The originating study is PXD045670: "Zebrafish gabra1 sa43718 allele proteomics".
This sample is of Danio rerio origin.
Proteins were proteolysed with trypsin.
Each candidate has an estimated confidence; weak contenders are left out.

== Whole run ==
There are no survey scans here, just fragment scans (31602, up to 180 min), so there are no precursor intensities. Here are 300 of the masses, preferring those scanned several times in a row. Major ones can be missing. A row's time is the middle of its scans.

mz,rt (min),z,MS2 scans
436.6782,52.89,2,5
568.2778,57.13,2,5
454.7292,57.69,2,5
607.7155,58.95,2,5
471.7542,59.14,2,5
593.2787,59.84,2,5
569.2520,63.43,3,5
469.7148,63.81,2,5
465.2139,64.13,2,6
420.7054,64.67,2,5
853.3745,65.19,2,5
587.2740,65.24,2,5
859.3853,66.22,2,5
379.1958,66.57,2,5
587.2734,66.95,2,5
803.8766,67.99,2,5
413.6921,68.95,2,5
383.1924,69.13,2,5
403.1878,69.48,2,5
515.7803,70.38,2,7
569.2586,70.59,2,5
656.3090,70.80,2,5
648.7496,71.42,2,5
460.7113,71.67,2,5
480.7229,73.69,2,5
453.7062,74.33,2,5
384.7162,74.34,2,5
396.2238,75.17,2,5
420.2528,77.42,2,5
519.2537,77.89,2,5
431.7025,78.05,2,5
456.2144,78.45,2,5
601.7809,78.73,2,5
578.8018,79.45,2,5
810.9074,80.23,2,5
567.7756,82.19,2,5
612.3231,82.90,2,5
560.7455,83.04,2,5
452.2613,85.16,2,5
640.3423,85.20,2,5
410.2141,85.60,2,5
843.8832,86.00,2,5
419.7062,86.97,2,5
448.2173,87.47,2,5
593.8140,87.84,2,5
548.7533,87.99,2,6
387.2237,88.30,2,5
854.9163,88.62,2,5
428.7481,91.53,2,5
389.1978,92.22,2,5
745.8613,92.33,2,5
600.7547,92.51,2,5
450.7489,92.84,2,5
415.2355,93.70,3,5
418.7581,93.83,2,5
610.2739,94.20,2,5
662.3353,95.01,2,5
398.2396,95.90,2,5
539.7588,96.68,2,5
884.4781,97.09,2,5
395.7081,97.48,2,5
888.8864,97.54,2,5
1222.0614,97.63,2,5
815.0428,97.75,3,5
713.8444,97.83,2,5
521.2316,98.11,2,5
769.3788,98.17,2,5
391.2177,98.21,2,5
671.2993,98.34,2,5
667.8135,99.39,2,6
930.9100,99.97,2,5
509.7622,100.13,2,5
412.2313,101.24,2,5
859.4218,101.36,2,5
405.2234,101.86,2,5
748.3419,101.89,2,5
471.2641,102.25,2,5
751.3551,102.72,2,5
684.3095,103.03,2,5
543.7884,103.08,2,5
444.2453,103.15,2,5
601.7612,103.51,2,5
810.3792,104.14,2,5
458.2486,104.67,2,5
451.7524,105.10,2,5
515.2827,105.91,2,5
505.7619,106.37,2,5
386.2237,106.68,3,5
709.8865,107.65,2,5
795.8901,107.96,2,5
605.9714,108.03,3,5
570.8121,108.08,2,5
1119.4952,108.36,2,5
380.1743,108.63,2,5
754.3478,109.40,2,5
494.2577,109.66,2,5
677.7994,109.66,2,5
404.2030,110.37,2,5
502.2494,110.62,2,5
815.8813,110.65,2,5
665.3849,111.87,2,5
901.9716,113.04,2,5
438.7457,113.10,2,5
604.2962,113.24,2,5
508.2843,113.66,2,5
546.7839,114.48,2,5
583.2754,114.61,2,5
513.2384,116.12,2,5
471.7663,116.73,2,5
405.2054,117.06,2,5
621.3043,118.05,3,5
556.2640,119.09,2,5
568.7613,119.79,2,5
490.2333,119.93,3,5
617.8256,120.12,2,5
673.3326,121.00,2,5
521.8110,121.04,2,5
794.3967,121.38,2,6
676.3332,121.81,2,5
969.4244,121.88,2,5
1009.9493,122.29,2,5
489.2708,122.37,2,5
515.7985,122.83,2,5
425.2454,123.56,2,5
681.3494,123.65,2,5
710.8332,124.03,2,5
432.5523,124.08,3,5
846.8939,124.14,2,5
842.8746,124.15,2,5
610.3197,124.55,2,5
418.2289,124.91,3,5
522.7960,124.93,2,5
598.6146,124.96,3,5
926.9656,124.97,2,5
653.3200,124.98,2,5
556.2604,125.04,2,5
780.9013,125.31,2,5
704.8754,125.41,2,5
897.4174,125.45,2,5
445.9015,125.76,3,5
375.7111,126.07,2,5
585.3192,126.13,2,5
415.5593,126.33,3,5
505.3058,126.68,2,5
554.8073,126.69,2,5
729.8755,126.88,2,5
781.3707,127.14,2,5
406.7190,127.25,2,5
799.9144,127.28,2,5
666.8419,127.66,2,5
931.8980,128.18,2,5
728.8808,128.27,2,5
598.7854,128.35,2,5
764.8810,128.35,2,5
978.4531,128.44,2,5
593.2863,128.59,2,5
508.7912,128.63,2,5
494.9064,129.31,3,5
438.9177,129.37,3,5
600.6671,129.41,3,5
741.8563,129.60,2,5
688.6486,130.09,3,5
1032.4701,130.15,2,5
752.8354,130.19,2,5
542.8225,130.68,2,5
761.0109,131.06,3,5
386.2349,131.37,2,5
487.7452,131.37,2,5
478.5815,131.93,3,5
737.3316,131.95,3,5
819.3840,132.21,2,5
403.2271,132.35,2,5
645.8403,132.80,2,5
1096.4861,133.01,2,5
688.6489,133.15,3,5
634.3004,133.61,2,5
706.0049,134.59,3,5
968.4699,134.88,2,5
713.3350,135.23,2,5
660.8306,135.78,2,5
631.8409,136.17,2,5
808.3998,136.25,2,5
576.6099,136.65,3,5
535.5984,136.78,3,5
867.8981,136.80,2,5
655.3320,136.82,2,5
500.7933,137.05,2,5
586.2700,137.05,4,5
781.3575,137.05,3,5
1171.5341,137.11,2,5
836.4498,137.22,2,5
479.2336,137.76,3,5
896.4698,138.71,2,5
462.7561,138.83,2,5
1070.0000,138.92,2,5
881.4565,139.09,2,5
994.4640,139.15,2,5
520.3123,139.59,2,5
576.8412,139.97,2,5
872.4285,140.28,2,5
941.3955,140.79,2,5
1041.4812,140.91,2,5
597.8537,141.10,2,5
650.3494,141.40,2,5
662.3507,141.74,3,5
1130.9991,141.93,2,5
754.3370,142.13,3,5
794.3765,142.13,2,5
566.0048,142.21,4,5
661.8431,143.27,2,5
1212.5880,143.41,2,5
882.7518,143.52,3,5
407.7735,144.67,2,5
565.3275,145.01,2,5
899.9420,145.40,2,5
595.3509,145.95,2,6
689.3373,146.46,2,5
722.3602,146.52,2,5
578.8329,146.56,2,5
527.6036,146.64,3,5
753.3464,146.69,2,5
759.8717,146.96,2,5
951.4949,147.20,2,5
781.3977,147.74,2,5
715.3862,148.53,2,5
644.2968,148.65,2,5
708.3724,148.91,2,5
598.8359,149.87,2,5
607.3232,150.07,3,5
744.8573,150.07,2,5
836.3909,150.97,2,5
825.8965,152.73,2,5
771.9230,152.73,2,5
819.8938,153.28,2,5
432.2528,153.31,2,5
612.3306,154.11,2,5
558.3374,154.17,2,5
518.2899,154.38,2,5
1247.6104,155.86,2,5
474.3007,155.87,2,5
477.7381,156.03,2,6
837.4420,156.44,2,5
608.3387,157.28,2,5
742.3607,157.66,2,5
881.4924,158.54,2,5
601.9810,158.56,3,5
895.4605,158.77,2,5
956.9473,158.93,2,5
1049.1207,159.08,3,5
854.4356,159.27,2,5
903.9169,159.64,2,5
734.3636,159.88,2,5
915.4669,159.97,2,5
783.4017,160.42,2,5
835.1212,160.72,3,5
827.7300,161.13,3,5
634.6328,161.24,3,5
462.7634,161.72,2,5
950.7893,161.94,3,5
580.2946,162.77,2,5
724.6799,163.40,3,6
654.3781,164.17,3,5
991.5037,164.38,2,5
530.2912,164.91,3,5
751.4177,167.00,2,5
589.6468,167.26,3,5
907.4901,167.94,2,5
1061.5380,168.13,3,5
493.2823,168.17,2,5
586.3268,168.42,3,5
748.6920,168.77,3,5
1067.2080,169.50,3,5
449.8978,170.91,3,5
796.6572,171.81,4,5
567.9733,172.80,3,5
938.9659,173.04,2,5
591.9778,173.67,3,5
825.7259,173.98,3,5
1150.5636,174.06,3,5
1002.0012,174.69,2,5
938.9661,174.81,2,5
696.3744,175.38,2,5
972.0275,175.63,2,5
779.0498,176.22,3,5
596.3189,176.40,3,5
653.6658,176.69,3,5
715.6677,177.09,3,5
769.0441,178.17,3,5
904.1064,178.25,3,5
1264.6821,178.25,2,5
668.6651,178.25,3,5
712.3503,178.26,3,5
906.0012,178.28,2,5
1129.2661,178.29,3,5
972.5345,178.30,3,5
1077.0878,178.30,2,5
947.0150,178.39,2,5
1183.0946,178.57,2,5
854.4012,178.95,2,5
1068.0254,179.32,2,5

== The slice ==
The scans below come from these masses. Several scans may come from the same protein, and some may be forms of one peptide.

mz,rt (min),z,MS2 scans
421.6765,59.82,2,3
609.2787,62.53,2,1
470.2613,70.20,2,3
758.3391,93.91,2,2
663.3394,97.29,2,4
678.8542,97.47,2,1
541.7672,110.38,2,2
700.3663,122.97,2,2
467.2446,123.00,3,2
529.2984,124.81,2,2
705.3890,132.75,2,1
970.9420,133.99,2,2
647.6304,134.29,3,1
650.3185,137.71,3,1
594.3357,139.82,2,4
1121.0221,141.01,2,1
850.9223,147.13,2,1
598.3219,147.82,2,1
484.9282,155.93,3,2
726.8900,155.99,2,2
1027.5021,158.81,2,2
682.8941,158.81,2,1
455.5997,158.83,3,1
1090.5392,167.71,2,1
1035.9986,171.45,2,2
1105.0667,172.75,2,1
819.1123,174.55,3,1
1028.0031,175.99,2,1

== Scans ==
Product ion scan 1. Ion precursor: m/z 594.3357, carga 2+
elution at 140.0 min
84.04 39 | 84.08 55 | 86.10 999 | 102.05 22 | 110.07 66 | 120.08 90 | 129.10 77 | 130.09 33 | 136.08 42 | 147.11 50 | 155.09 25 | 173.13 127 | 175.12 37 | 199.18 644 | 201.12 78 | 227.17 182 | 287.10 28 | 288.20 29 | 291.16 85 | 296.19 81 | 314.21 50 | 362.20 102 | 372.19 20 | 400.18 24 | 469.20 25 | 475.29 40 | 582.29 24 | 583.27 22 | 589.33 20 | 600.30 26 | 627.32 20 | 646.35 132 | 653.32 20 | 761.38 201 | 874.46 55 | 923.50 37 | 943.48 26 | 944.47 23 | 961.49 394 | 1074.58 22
Ions assigned: {"84.08": "immonium K-NH3", "86.10": "immonium L/I", "129.10": "y1-H2O", "130.09": "y1-NH3", "147.11": "y1", "173.13": "int. IS-CO", "199.18": "a2", "201.12": "int. IS", "227.17": "b2", "287.10": "int. DGN", "291.16": "y3", "296.19": "b3-H2O", "314.21": "b3", "362.20": "y4", "372.19": "y8-H2O++", "400.18": "int. IDGN", "475.29": "y5", "589.33": "y6", "646.35": "y7", "761.38": "y8", "874.46": "y9", "943.48": "y10-H2O", "961.49": "y10", "1074.58": "y11"}
ID: IISIDGNLASGK 99%

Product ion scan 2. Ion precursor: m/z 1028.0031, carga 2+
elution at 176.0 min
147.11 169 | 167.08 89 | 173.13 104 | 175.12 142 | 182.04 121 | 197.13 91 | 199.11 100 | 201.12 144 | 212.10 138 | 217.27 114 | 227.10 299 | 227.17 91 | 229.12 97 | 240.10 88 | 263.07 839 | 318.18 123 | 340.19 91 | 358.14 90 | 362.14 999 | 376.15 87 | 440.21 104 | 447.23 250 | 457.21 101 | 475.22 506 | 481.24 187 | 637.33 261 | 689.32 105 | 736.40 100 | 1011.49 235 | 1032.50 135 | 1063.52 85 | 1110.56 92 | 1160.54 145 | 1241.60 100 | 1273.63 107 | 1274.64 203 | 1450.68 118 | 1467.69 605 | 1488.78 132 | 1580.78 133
Ions assigned: {"147.11": "y1", "199.11": "int. PE-CO", "227.10": "int. PE", "227.17": "int. IL", "263.07": "b2", "318.18": "y3", "340.19": "int. LPE", "358.14": "int. PEM", "362.14": "b3", "447.23": "a4", "457.21": "b4-H2O", "475.22": "b4", "481.24": "y4", "637.33": "y6", "736.40": "y7", "1011.49": "y10", "1110.56": "y11", "1241.60": "y12", "1450.68": "y14-NH3", "1467.69": "y14", "1580.78": "y15"}
ID: DM[+15.9949]VILPEMVGSMVGVYNGK 99%

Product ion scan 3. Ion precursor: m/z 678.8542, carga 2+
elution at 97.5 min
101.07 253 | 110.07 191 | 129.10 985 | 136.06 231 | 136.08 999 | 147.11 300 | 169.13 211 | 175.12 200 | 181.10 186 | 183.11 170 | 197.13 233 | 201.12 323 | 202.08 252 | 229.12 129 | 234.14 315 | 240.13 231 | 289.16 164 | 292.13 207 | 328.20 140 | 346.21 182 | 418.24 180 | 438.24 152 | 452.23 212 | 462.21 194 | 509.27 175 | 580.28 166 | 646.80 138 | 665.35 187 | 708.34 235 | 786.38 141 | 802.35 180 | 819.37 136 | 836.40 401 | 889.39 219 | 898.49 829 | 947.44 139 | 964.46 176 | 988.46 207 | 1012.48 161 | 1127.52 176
Ions assigned: {"129.10": "y1-H2O", "147.11": "y1", "202.08": "b2", "234.14": "y2", "898.49": "y8"}
ID: SNEKPPLLEDSK 90%
Looks chimeric with: EVYQQQQYGGR, charge 2, m/z 678.32; its peaks: y1 175.12, b2 229.12, y3 289.16, y4 452.23, y5 580.28, y6 708.34, y7 836.40, y8 964.46, y9 1127.52

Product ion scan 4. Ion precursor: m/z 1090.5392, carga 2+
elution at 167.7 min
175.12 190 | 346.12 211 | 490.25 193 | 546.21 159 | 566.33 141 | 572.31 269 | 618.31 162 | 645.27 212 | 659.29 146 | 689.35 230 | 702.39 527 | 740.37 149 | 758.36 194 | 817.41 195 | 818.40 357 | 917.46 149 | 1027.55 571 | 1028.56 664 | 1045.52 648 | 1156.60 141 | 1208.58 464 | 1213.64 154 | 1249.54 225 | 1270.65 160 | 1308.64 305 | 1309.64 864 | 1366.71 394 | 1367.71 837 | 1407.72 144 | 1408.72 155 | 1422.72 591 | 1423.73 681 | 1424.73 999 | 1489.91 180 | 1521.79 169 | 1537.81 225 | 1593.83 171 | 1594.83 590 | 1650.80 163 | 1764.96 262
Ions assigned: {"346.12": "int. SEE", "490.25": "y4", "618.31": "y5", "659.29": "b6", "689.35": "y6", "758.36": "b7", "817.41": "y15-NH3++", "818.40": "y7", "917.46": "y8", "1045.52": "y10", "1208.58": "y11", "1309.64": "y12", "1422.72": "y13", "1521.79": "y14", "1650.80": "y15"}
ID: ISEEAEVLTYGAVEAQDVEK 99%
Looks chimeric with: GLSGVGLGLGPGGQPIDATQLNR, charge 2, m/z 1089.09; its peaks: y1 175.12, y6 702.39, y9 1027.55, y13 1366.71, y14 1423.73, y16 1593.83

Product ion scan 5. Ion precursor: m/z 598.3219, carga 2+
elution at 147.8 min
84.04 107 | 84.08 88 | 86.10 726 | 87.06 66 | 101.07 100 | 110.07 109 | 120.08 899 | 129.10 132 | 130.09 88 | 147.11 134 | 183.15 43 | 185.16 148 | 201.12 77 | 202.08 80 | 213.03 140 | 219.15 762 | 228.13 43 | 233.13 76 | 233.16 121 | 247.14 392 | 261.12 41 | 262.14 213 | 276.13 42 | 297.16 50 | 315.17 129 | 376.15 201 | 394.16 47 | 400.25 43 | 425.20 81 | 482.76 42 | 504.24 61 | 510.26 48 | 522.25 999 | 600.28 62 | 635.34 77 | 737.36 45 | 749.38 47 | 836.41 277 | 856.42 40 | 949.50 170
Ions assigned: {"84.08": "immonium K-NH3", "86.10": "immonium L/I", "87.06": "immonium N", "120.08": "immonium F", "129.10": "y1-H2O", "130.09": "y1-NH3", "147.11": "y1", "201.12": "int. IS", "202.08": "int. SN", "219.15": "a2", "228.13": "int. NI", "233.13": "int. PY-CO", "247.14": "b2", "261.12": "int. PY", "262.14": "y2", "297.16": "int. ISN-H2O", "315.17": "int. ISN", "376.15": "int. PYD", "425.20": "y3", "504.24": "y4-H2O", "522.25": "y4", "635.34": "y5", "749.38": "y6", "836.41": "y7", "949.50": "y8"}
ID: VFISNIPYDK 99%

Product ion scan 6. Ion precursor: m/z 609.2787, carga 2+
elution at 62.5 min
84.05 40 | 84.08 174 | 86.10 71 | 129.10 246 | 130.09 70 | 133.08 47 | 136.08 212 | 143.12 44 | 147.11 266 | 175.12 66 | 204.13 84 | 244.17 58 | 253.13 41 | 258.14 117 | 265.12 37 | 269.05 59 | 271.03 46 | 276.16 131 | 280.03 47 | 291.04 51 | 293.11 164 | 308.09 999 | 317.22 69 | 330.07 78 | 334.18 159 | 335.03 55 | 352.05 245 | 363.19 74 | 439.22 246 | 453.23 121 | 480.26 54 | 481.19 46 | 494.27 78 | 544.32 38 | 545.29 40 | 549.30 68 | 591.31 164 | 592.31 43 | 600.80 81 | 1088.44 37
Ions assigned: {"84.05": "immonium E-H2O", "84.08": "immonium K-NH3", "129.10": "y1-H2O", "130.09": "y1-NH3", "136.08": "immonium Y", "147.11": "y1", "258.14": "y2-H2O", "276.16": "y2", "439.22": "y3"}
ID: KNNSSM[+15.9949]TYEK 90%

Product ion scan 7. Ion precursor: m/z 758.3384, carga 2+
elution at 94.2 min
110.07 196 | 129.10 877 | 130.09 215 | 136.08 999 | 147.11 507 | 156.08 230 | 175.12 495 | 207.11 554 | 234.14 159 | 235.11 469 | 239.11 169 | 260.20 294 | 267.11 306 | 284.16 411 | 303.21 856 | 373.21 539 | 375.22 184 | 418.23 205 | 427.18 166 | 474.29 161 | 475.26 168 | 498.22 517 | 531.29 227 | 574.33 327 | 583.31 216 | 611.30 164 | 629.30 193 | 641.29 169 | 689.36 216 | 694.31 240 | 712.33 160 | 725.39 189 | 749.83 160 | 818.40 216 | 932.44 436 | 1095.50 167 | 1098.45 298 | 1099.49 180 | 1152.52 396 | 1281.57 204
Ions assigned: nothing assigned
ID: unidentified

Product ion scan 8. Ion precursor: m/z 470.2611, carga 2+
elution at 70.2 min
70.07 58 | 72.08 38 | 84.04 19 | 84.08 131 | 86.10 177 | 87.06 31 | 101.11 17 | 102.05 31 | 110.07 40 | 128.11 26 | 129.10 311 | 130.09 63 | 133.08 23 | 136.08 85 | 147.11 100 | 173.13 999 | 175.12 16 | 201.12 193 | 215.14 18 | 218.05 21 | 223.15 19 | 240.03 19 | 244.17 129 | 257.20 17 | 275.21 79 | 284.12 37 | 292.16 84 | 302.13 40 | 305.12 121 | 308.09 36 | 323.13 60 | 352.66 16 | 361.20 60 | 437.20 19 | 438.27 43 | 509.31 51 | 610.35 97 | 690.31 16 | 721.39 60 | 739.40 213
Ions assigned: {"84.04": "immonium E-H2O", "84.08": "immonium K-NH3", "86.10": "immonium L/I", "101.11": "immonium K", "102.05": "immonium E", "129.10": "y1-H2O", "130.09": "y1-NH3", "136.08": "immonium Y", "147.11": "y1", "173.13": "a2", "201.12": "b2", "257.20": "y2-H2O", "275.21": "y2", "284.12": "int. ETA-H2O", "292.16": "int. YK", "302.13": "int. ETA", "361.20": "y6-H2O++", "438.27": "y3", "509.31": "y4", "610.35": "y5", "721.39": "y6-H2O", "739.40": "y6"}
ID: SIETAYKK 99%

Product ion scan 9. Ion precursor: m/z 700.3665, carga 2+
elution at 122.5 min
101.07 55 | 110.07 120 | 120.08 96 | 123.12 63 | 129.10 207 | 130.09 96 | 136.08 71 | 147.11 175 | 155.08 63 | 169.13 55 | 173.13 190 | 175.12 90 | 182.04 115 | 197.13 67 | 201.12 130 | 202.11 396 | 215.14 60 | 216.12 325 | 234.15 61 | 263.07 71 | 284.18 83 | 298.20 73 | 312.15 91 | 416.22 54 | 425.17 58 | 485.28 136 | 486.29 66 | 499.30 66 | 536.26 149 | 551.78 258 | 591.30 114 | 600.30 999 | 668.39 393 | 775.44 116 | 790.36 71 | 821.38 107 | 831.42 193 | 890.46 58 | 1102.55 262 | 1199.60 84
Ions assigned: {"120.08": "immonium F", "129.10": "y1-H2O", "130.09": "y1-NH3", "147.11": "y1", "169.13": "int. PV-CO", "173.13": "a2", "197.13": "int. PV", "201.12": "b2", "425.17": "int. PPDD", "551.78": "y9++", "591.30": "y10-H2O++", "600.30": "y10++", "775.44": "y6", "1102.55": "y9", "1199.60": "y10"}
ID: SLPPDDFRPVEK 90%

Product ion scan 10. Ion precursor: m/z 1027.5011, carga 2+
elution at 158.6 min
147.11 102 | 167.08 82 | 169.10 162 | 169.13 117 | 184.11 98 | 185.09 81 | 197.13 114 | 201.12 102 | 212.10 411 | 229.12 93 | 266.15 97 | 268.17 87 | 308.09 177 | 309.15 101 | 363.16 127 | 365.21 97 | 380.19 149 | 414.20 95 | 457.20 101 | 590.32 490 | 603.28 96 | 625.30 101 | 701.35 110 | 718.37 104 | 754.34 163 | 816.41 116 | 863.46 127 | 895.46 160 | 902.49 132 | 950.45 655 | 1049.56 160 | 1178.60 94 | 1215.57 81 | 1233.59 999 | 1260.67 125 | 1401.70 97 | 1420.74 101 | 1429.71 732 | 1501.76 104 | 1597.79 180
Ions assigned: {"147.11": "y1", "167.08": "int. SP-H2O", "169.10": "int. PA", "169.13": "int. PV-CO", "184.11": "int. PN-CO", "185.09": "int. SP", "197.13": "int. PV", "212.10": "int. PN", "266.15": "int. PAP", "268.17": "int. APV", "309.15": "int. PNP", "380.19": "int. PNPA", "457.20": "b5", "603.28": "int. PVYDQ", "625.30": "b7", "754.34": "y6", "950.45": "y8", "1215.57": "y10-H2O", "1233.59": "y10", "1429.71": "y12", "1597.79": "y14"}
ID: TGSPNPAPVPWPVYDQSNK 90%

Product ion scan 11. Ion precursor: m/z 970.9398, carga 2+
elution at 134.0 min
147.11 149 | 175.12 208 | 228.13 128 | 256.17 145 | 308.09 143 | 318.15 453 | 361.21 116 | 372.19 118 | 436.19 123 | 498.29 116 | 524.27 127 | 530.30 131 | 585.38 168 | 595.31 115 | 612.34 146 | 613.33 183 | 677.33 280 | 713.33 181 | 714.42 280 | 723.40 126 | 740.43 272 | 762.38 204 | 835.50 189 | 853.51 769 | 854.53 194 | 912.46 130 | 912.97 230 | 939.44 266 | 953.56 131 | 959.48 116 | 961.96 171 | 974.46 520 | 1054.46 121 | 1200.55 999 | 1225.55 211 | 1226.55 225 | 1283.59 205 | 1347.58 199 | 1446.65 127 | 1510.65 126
Ions assigned: {"147.11": "y1", "318.15": "b3", "361.21": "y3", "524.27": "y4", "530.30": "b5-CH4SO", "677.33": "b6-CH4SO", "713.33": "int. PDTHYV", "762.38": "y6", "974.46": "y8", "1200.55": "y10", "1283.59": "y11-CH4SO", "1347.58": "y11", "1446.65": "y12-CH4SO", "1510.65": "y12"}
ID: LGM[+15.9949]LYM[+15.9949]PEPDTHYVDK 99%

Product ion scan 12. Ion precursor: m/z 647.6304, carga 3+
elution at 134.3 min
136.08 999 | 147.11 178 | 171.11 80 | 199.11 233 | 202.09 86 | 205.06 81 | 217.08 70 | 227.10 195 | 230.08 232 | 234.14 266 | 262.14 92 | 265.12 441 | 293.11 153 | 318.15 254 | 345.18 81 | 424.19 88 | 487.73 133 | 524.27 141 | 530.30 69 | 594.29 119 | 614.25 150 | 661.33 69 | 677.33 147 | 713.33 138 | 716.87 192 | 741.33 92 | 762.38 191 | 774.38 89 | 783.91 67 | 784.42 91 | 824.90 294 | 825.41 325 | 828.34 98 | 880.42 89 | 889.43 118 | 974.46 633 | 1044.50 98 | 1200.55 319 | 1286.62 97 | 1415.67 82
The same neutral mass as scan 11, in a different charge state and at about the same time. The peaks in common include that scan's b3, y1, y4, y6, y8 and y10.
Ions assigned: {"136.08": "immonium Y", "147.11": "y1", "171.11": "b2", "199.11": "int. PE-CO", "205.06": "int. GM[+15.9949]", "217.08": "int. DT", "227.10": "int. PE", "262.14": "y2", "318.15": "b3", "424.19": "int. M[+15.9949]LY", "487.73": "y8++", "524.27": "y4", "530.30": "b5-CH4SO", "594.29": "b5", "614.25": "int. PDTHY", "661.33": "y5", "677.33": "b6-CH4SO", "713.33": "int. PDTHYV", "741.33": "b6", "762.38": "y6", "974.46": "y8", "1200.55": "y10"}
ID: LGM[+15.9949]LYM[+15.9949]PEPDTHYVDK 99%

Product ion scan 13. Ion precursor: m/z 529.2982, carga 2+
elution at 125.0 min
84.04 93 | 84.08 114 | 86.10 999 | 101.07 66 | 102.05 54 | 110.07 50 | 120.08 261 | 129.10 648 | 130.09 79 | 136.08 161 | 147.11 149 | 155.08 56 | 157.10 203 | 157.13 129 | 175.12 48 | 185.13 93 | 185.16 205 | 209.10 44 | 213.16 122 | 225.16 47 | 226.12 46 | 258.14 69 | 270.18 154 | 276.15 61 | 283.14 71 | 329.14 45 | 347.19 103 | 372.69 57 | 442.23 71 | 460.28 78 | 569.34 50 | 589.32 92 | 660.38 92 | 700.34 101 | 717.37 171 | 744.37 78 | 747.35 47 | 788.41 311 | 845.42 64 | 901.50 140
Ions assigned: {"84.04": "immonium E-H2O", "84.08": "immonium K-NH3", "86.10": "immonium L/I", "101.07": "immonium Q", "102.05": "immonium E", "129.10": "a2", "130.09": "y1-NH3", "147.11": "y1", "157.10": "b2", "157.13": "int. LA-CO", "185.13": "int. LA", "185.16": "int. VL-CO", "213.16": "int. VL", "258.14": "y2-H2O", "270.18": "b3", "276.15": "y2", "329.14": "int. AQE", "347.19": "y3", "442.23": "int. LAQE", "460.28": "y4", "589.32": "y5", "700.34": "y6-NH3", "717.37": "y6", "788.41": "y7", "901.50": "y8"}
ID: GVLAQELAEK 99%

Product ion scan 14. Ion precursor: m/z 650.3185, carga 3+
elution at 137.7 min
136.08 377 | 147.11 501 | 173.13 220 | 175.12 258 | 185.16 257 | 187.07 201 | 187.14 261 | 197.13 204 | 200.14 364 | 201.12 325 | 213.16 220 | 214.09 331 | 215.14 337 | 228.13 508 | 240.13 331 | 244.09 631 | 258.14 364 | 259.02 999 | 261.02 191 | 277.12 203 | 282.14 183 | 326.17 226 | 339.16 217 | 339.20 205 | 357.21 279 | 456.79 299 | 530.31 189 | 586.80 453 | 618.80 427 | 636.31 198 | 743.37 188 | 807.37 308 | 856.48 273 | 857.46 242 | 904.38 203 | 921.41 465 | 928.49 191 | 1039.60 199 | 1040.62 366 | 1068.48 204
Ions assigned: {"147.11": "y1", "240.13": "b2-H2O", "258.14": "b2", "326.17": "int. PLD", "339.20": "b3-H2O", "357.21": "b3", "636.31": "y5", "807.37": "y7", "904.38": "y8-NH3", "921.41": "y8", "1068.48": "y9"}
ID: EKVPLDQAFNGNC[+57.0215]SLEK 90%

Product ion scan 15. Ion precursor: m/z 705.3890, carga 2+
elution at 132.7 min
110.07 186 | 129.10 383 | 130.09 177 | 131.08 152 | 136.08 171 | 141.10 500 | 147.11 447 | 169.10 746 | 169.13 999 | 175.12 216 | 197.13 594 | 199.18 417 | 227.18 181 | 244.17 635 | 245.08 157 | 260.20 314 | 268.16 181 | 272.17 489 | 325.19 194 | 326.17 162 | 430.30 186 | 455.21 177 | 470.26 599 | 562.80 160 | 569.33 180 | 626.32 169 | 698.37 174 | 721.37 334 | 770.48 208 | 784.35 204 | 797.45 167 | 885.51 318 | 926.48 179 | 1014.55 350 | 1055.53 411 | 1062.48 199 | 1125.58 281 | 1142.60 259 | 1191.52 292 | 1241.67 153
Ions assigned: {"129.10": "y1-H2O", "130.09": "y1-NH3", "141.10": "a2", "147.11": "y1", "169.10": "b2", "260.20": "y2", "268.16": "b3", "325.19": "int. PVQ", "430.30": "y4", "562.80": "y11-H2O++", "770.48": "y8", "784.35": "b8", "885.51": "y9", "1014.55": "y10", "1125.58": "y11-NH3", "1142.60": "y11", "1241.67": "y12"}
ID: APVQEDSGPVAVLK 99%

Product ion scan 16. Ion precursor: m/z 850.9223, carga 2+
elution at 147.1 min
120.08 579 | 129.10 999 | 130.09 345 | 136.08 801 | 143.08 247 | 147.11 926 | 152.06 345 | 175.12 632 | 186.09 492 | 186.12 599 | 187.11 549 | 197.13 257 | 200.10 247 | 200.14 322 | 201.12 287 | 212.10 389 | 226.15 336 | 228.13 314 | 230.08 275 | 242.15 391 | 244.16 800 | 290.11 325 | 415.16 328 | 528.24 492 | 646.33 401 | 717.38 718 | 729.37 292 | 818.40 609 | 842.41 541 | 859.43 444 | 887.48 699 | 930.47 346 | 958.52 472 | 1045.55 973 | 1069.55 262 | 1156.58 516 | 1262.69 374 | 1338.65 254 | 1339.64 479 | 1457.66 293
Ions assigned: {"129.10": "y1-H2O", "130.09": "y1-NH3", "147.11": "y1", "186.09": "b2", "242.15": "int. AGL", "415.16": "b4", "528.24": "b5", "646.33": "y6", "717.38": "y7", "842.41": "p-NH3++", "887.48": "y9", "958.52": "y10", "1045.55": "y11", "1156.58": "y12-NH3"}
ID: NADNLQSAGLAGDDLVK 99%

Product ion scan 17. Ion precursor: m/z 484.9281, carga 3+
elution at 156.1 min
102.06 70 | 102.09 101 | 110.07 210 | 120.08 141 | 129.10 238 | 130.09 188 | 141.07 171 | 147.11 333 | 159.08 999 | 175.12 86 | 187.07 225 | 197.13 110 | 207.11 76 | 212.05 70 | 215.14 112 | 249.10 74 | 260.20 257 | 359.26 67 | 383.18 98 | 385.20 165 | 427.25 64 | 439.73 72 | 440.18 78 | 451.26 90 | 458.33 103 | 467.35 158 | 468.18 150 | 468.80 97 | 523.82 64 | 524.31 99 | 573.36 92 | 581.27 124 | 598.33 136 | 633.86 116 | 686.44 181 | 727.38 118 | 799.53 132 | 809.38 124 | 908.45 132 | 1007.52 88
Ions assigned: {"110.07": "immonium H", "129.10": "y1-H2O", "130.09": "y1-NH3", "147.11": "y1", "159.08": "a2", "187.07": "b2", "260.20": "y2", "359.26": "y3", "427.25": "int. IDVV", "458.33": "y4", "468.18": "int. SDQH", "468.80": "y8++", "523.82": "y9-H2O++", "524.31": "y9-NH3++", "573.36": "y5", "633.86": "y11++", "686.44": "y6", "799.53": "y7"}
ID: DASDQHIIDVVLK 99%

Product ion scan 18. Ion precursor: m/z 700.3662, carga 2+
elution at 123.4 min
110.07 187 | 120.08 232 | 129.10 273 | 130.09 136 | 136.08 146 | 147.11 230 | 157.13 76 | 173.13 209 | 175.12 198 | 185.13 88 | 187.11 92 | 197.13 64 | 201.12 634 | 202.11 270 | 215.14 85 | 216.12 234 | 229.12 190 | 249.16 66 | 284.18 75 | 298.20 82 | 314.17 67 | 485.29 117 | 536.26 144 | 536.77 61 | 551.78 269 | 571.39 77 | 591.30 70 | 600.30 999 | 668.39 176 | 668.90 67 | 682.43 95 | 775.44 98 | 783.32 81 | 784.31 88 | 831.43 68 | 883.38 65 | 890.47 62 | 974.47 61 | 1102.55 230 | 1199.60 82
The same precursor as scan 9. Recurring here: that scan's b2, y1, y6, y9, y9++, y10 and y10++.
Ions assigned: {"120.08": "immonium F", "129.10": "y1-H2O", "130.09": "y1-NH3", "147.11": "y1", "173.13": "a2", "197.13": "int. PV", "201.12": "b2", "229.12": "int. VE", "551.78": "y9++", "591.30": "y10-H2O++", "600.30": "y10++", "775.44": "y6", "890.47": "y7", "1102.55": "y9", "1199.60": "y10"}
ID: SLPPDDFRPVEK 90%

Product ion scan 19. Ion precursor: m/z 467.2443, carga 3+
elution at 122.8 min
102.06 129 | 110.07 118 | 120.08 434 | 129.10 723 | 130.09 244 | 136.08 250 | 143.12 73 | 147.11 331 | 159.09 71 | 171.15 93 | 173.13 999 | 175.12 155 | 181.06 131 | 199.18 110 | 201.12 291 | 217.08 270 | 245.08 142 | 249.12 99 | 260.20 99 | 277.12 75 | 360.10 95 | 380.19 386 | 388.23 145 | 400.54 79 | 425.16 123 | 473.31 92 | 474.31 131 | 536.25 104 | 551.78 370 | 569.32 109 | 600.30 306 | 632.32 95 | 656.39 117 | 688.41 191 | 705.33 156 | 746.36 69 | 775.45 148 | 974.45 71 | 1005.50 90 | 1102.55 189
Same neutral mass as scan 18, at another charge. Recurring here: that scan's b2, y1, y6, y9, y9++ and y10++.
Ions assigned: {"102.06": "immonium E", "120.08": "immonium F", "129.10": "y1-H2O", "130.09": "y1-NH3", "147.11": "y1", "173.13": "a2", "201.12": "b2", "388.23": "y6++", "400.54": "y10+++", "425.16": "int. PPDD", "551.78": "y9++", "600.30": "y10++", "775.45": "y6", "1005.50": "y8", "1102.55": "y9"}
ID: SLPPDDFRPVEK 90%

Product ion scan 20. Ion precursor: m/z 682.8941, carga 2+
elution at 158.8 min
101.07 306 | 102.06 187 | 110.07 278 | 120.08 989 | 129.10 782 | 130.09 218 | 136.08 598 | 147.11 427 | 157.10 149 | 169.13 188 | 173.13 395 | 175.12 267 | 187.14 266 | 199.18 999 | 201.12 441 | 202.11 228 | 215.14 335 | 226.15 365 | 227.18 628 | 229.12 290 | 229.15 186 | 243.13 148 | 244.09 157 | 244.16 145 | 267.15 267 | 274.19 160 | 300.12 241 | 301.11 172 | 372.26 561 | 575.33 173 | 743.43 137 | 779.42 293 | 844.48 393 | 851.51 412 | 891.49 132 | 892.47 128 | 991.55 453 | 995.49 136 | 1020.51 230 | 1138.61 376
Ions assigned: {"102.06": "immonium E", "120.08": "immonium F", "129.10": "y1-H2O", "130.09": "y1-NH3", "147.11": "y1", "199.18": "a2", "227.18": "b2", "372.26": "y3", "743.43": "y6", "844.48": "y7", "991.55": "y8", "1138.61": "y9"}
ID: LLFFTEELPKK 99%

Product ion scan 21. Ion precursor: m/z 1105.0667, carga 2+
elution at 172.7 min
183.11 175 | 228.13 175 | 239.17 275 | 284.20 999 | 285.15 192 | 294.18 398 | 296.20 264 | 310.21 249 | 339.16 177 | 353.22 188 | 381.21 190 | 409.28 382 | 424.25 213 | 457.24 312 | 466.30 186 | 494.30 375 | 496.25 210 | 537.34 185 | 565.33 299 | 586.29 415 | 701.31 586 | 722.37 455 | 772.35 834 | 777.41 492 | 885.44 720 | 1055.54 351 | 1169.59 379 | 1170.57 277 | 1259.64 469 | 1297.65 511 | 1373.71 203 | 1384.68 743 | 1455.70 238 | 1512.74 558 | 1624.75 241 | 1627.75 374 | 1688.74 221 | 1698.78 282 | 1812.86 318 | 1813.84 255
Ions assigned: {"228.13": "int. LN", "284.20": "b3", "285.15": "int. NGI", "294.18": "y2", "457.24": "y3", "494.30": "b5-NH3", "565.33": "b6-NH3", "586.29": "y4", "701.31": "y5", "772.35": "y6", "885.44": "y7", "1055.54": "y9", "1169.59": "y10", "1297.65": "y12", "1384.68": "y13", "1455.70": "y14", "1512.74": "y15", "1627.75": "y16", "1698.78": "y17", "1812.86": "y18"}
ID: LGLLNADGASGANGIIADEYFK 99%

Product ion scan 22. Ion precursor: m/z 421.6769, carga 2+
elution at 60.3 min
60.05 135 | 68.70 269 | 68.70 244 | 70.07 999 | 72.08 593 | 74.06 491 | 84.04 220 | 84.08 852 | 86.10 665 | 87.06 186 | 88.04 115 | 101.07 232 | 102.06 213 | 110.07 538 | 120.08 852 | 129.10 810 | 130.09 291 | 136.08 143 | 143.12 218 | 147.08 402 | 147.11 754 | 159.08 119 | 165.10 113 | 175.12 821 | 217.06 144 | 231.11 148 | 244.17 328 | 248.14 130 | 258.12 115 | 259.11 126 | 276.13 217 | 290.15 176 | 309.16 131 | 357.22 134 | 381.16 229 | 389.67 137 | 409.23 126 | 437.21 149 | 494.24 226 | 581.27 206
Ions assigned: {"60.05": "immonium S", "87.06": "immonium N", "88.04": "immonium D", "120.08": "immonium F", "175.12": "y1", "290.15": "y2", "389.67": "p-CH4SO++", "437.21": "y3", "494.24": "y4", "581.27": "y5"}
ID: M[+15.9949]NSGFDR 99%

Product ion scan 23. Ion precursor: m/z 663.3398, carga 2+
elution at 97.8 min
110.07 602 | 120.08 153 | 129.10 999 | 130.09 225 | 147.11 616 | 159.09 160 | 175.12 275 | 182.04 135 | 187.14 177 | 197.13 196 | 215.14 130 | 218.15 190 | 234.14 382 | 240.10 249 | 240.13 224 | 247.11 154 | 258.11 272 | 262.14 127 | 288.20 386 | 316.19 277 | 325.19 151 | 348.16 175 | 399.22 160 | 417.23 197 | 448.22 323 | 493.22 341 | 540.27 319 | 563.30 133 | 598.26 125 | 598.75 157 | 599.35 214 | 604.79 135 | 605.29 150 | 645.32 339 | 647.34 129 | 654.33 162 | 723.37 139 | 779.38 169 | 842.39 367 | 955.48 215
Ions assigned: {"110.07": "immonium H", "129.10": "y1-H2O", "130.09": "y1-NH3", "147.11": "y1", "240.10": "b2-H2O", "258.11": "b2", "654.33": "p-H2O++", "842.39": "y8", "955.48": "y9"}
ID: EQIIGGDVEHTK 85%; something else 15%

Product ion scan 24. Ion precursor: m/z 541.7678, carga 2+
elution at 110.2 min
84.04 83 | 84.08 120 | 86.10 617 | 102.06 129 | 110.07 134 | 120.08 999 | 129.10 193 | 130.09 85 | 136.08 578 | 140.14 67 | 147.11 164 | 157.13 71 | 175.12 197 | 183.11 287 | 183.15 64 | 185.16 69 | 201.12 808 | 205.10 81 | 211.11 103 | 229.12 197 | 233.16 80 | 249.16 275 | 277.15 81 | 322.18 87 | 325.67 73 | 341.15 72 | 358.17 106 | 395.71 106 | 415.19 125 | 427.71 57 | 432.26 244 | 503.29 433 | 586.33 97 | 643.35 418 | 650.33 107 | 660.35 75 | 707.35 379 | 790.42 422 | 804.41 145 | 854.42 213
Ions assigned: {"84.04": "immonium E-H2O", "102.06": "a1", "120.08": "immonium F", "175.12": "y1", "201.12": "a2", "205.10": "int. FG", "211.11": "b2-H2O", "229.12": "b2", "325.67": "y6++", "358.17": "b3-H2O", "395.71": "y8-CH4SO++", "415.19": "b4-H2O", "427.71": "y8++", "432.26": "y4", "503.29": "y5", "586.33": "y6-CH4SO", "643.35": "y7-CH4SO", "650.33": "y6", "707.35": "y7", "790.42": "y8-CH4SO", "854.42": "y8"}
ID: EVFGM[+15.9949]AGTVR 99%

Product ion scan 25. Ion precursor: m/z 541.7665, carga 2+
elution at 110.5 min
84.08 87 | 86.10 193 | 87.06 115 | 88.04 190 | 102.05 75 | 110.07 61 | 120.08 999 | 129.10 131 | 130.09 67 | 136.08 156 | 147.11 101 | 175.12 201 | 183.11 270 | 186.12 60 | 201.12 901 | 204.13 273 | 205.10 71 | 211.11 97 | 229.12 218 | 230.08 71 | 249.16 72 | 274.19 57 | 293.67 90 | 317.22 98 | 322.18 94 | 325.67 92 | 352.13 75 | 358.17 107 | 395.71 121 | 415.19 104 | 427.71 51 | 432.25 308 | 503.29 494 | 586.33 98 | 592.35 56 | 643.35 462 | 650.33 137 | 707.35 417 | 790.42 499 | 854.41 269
The same precursor as scan 24 and at about the same time. Shared peaks include scan 24's y1, y4, y5, y6, y6++, y7, y8 and y8++.
Ions assigned: {"102.05": "a1", "120.08": "immonium F", "175.12": "y1", "201.12": "a2", "205.10": "int. FG", "211.11": "b2-H2O", "229.12": "b2", "274.19": "y2", "293.67": "y6-CH4SO++", "325.67": "y6++", "352.13": "int. FGM[+15.9949]", "358.17": "b3-H2O", "395.71": "y8-CH4SO++", "415.19": "b4-H2O", "427.71": "y8++", "432.25": "y4", "503.29": "y5", "586.33": "y6-CH4SO", "643.35": "y7-CH4SO", "650.33": "y6", "707.35": "y7", "790.42": "y8-CH4SO", "854.41": "y8"}
ID: EVFGM[+15.9949]AGTVR 99%

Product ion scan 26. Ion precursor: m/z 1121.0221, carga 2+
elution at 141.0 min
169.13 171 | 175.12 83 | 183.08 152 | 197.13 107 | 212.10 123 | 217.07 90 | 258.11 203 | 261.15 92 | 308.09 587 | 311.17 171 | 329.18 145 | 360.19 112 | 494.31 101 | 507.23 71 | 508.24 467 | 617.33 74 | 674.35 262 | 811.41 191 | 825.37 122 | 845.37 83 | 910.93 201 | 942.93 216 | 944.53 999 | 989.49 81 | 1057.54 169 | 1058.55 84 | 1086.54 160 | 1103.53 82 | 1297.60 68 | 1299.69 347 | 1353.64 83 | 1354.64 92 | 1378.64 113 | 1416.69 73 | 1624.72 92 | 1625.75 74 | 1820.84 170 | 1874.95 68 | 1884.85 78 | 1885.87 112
Ions assigned: {"183.08": "b2-H2O", "258.11": "b3", "261.15": "y2", "360.19": "int. PVY", "507.23": "int. PVYM[+15.9949]", "617.33": "y6", "674.35": "y7", "811.41": "y8", "942.93": "y16++", "1086.54": "y10", "1378.64": "y12", "1624.72": "b14", "1884.85": "y16", "1885.87": "y16 iso1"}
ID: EAGVPVYM[+15.9949]YEFQHGPSTANK 90%

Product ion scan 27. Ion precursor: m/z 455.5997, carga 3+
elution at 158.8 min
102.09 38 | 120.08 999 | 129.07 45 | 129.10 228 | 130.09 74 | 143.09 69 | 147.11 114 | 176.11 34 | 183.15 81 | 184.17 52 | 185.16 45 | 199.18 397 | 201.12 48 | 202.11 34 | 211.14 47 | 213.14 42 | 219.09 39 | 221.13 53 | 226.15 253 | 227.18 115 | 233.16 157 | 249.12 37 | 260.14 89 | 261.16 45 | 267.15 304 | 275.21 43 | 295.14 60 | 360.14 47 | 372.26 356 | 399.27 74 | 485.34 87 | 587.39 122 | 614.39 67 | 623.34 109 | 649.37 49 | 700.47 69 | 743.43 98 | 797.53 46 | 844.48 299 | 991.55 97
Same neutral mass as scan 20, in a different charge state and at about the same time. Shared peaks include that scan's b2, y1, y3, y6, y7 and y8.
Ions assigned: {"120.08": "immonium F", "129.10": "y1-H2O", "130.09": "y1-NH3", "147.11": "y1", "183.15": "int. LP-CO", "199.18": "a2", "211.14": "int. LP", "221.13": "int. FT-CO", "226.15": "int. PK", "227.18": "b2", "233.16": "int. LF-CO", "249.12": "int. FT", "261.16": "int. LF", "267.15": "int. FF-CO", "275.21": "y2", "295.14": "int. FF", "360.14": "int. TEE", "372.26": "y3", "485.34": "y4", "614.39": "y5", "743.43": "y6", "844.48": "y7", "991.55": "y8"}
ID: LLFFTEELPKK 99%

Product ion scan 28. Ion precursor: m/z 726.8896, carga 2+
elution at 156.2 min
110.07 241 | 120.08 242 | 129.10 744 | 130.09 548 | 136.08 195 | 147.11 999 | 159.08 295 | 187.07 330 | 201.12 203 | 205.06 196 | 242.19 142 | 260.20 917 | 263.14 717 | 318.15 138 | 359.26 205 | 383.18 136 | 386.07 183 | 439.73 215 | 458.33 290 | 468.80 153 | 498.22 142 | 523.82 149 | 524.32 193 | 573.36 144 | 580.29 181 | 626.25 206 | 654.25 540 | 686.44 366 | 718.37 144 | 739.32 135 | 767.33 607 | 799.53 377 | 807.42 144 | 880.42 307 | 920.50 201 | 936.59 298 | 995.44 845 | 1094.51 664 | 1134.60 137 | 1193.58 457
The same neutral mass as scan 17, at another charge and at about the same time. Shared peaks include that scan's y1, y2, y3, y4, y5, y6, y7 and y8++.
Ions assigned: {"110.07": "immonium H", "129.10": "y1-H2O", "130.09": "y1-NH3", "147.11": "y1", "159.08": "a2", "187.07": "b2", "242.19": "y2-H2O", "260.20": "y2", "359.26": "y3", "458.33": "y4", "468.80": "y8++", "498.22": "b9++", "523.82": "y9-H2O++", "524.32": "y9-NH3++", "573.36": "y5", "626.25": "a6", "654.25": "b6", "686.44": "y6", "718.37": "p-NH3++", "767.33": "b7", "799.53": "y7", "880.42": "b8", "936.59": "y8", "995.44": "b9", "1094.51": "b10", "1193.58": "b11"}
ID: DASDQHIIDVVLK 99%

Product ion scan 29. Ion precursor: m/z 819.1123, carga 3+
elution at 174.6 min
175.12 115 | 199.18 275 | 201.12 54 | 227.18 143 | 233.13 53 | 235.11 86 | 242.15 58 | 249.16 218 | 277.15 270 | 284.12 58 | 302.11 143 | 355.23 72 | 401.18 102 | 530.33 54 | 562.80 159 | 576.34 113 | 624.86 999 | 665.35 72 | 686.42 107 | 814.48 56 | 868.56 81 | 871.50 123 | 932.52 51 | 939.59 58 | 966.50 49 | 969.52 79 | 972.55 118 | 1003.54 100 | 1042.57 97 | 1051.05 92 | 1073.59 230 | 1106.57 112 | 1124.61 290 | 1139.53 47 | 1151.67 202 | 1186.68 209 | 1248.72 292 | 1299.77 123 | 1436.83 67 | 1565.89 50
Ions assigned: {"175.12": "y1", "199.18": "a2", "227.18": "b2", "355.23": "b3", "530.33": "y4", "686.42": "y6", "814.48": "y7", "871.50": "y8", "969.52": "y18++", "972.55": "y9", "1051.05": "y19++", "1073.59": "y10", "1106.57": "y20-NH3++", "1139.53": "b10-NH3", "1186.68": "y11", "1299.77": "y12", "1436.83": "y13"}
ID: LLQYSDAVEHLLTTGQGVILER 99%

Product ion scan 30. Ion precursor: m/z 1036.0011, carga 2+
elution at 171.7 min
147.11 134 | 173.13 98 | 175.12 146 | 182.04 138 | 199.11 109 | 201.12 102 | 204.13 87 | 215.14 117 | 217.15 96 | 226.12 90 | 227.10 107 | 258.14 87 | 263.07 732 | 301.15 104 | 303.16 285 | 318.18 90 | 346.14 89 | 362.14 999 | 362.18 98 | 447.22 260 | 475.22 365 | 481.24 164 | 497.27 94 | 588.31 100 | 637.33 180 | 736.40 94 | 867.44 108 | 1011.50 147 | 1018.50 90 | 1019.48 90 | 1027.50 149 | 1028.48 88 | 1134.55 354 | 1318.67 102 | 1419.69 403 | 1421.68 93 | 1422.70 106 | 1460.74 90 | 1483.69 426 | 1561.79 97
Relative to scan 2, the neutral mass is about 16.00 Da heavier. Shared peaks include that scan's b3, b4, y1, y3, y4, y6, y7 and y10. Moved by the same mass: scan 2's y14 to 1483.69.
Ions assigned: {"147.11": "y1", "199.11": "int. PE-CO", "204.13": "y2", "227.10": "int. PE", "263.07": "b2", "301.15": "y3-NH3", "318.18": "y3", "362.14": "b3", "447.22": "a4", "475.22": "b4", "481.24": "y4", "588.31": "b5", "637.33": "y6", "736.40": "y7", "867.44": "y8", "1011.50": "y10", "1027.50": "p-NH3++", "1419.69": "y14-CH4SO", "1483.69": "y14"}
ID: DM[+15.9949]VILPEM[+15.9949]VGSMVGVYNGK 95%

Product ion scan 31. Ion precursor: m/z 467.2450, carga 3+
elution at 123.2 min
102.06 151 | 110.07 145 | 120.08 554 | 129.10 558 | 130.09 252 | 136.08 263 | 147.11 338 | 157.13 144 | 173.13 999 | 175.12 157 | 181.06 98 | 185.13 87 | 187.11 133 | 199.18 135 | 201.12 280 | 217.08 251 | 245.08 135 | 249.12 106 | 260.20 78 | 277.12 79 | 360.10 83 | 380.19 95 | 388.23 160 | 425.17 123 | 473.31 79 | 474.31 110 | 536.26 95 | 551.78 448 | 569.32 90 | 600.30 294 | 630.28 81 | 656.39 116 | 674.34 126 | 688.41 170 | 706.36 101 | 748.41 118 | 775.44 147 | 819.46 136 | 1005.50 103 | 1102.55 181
Same precursor as scan 19 and at about the same time. The peaks in common include scan 19's b2, y1, y6, y6++, y8, y9, y9++ and y10++.
Ions assigned: {"102.06": "immonium E", "120.08": "immonium F", "129.10": "y1-H2O", "130.09": "y1-NH3", "147.11": "y1", "173.13": "a2", "201.12": "b2", "388.23": "y6++", "425.17": "int. PPDD", "551.78": "y9++", "600.30": "y10++", "775.44": "y6", "1005.50": "y8", "1102.55": "y9"}
ID: SLPPDDFRPVEK 90%

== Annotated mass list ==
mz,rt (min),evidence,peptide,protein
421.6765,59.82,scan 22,M[+15.9949]NSGFDR,myef2
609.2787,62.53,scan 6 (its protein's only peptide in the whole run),KNNSSM[+15.9949]TYEK,ehf (rests on one peptide)
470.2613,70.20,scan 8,SIETAYKK,ndufa10
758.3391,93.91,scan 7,no label,-
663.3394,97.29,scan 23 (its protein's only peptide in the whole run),EQIIGGDVEHTK,xirp2a (rests on one peptide)
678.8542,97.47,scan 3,SNEKPPLLEDSK,pex19
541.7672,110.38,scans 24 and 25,EVFGM[+15.9949]AGTVR,myef2
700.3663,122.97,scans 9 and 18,SLPPDDFRPVEK,myef2
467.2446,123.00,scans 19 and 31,SLPPDDFRPVEK,myef2
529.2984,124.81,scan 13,GVLAQELAEK,ndufa10
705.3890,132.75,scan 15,APVQEDSGPVAVLK,ces2a
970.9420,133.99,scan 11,LGM[+15.9949]LYM[+15.9949]PEPDTHYVDK,ndufa10
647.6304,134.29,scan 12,LGM[+15.9949]LYM[+15.9949]PEPDTHYVDK,ndufa10
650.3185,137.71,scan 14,EKVPLDQAFNGNC[+57.0215]SLEK,ndufa10
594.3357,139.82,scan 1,IISIDGNLASGK,ndufa10
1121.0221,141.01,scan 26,EAGVPVYM[+15.9949]YEFQHGPSTANK,ces2a
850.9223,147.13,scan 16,NADNLQSAGLAGDDLVK,pex19
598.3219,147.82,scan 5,VFISNIPYDK,myef2
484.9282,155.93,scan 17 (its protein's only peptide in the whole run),DASDQHIIDVVLK,col9a2 (rests on one peptide)
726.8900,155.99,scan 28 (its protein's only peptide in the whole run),DASDQHIIDVVLK,col9a2 (rests on one peptide)
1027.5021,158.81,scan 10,TGSPNPAPVPWPVYDQSNK,ces2a
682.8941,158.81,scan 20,LLFFTEELPKK,ces2a
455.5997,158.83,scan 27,LLFFTEELPKK,ces2a
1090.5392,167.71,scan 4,ISEEAEVLTYGAVEAQDVEK,ndufa10
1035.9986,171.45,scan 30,DM[+15.9949]VILPEM[+15.9949]VGSMVGVYNGK,rps15
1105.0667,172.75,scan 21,LGLLNADGASGANGIIADEYFK,ces2a
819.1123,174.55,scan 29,LLQYSDAVEHLLTTGQGVILER,ndufa10
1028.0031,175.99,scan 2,DM[+15.9949]VILPEMVGSMVGVYNGK,rps15

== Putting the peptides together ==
- Scans 1, 4, 8, 11, 12, 13, 14 and 29: 7 peptides of NADH dehydrogenase [ubiquinone] 1 alpha subcomplex subunit 10, mitochondrial (ndufa10, Q6PBM0). These scans cover residues 59-96, 100-116, 140-161, 236-243 and 249-268 of its 355 residues.
- Scans 3 and 16: 2 peptides of Peroxisomal biogenesis factor 19 isoform X1 (pex19, A0AC58GFJ1). These scans cover residues 109-120 and 190-206 of its 349 residues.
- Scans 5, 9, 18, 19, 22, 24, 25 and 31: 4 peptides of Myelin expression factor 2 (myef2, Q32PS6). These scans cover residues 83-92, 230-239, 290-301 and 443-449 of its 557 residues.
- Scans 10, 15, 20, 21, 26 and 27: 5 peptides of Carboxylic ester hydrolase (ces2a, Q08BF1). These scans cover residues 19-32, 373-394, 428-447, 501-519 and 538-548 of its 555 residues.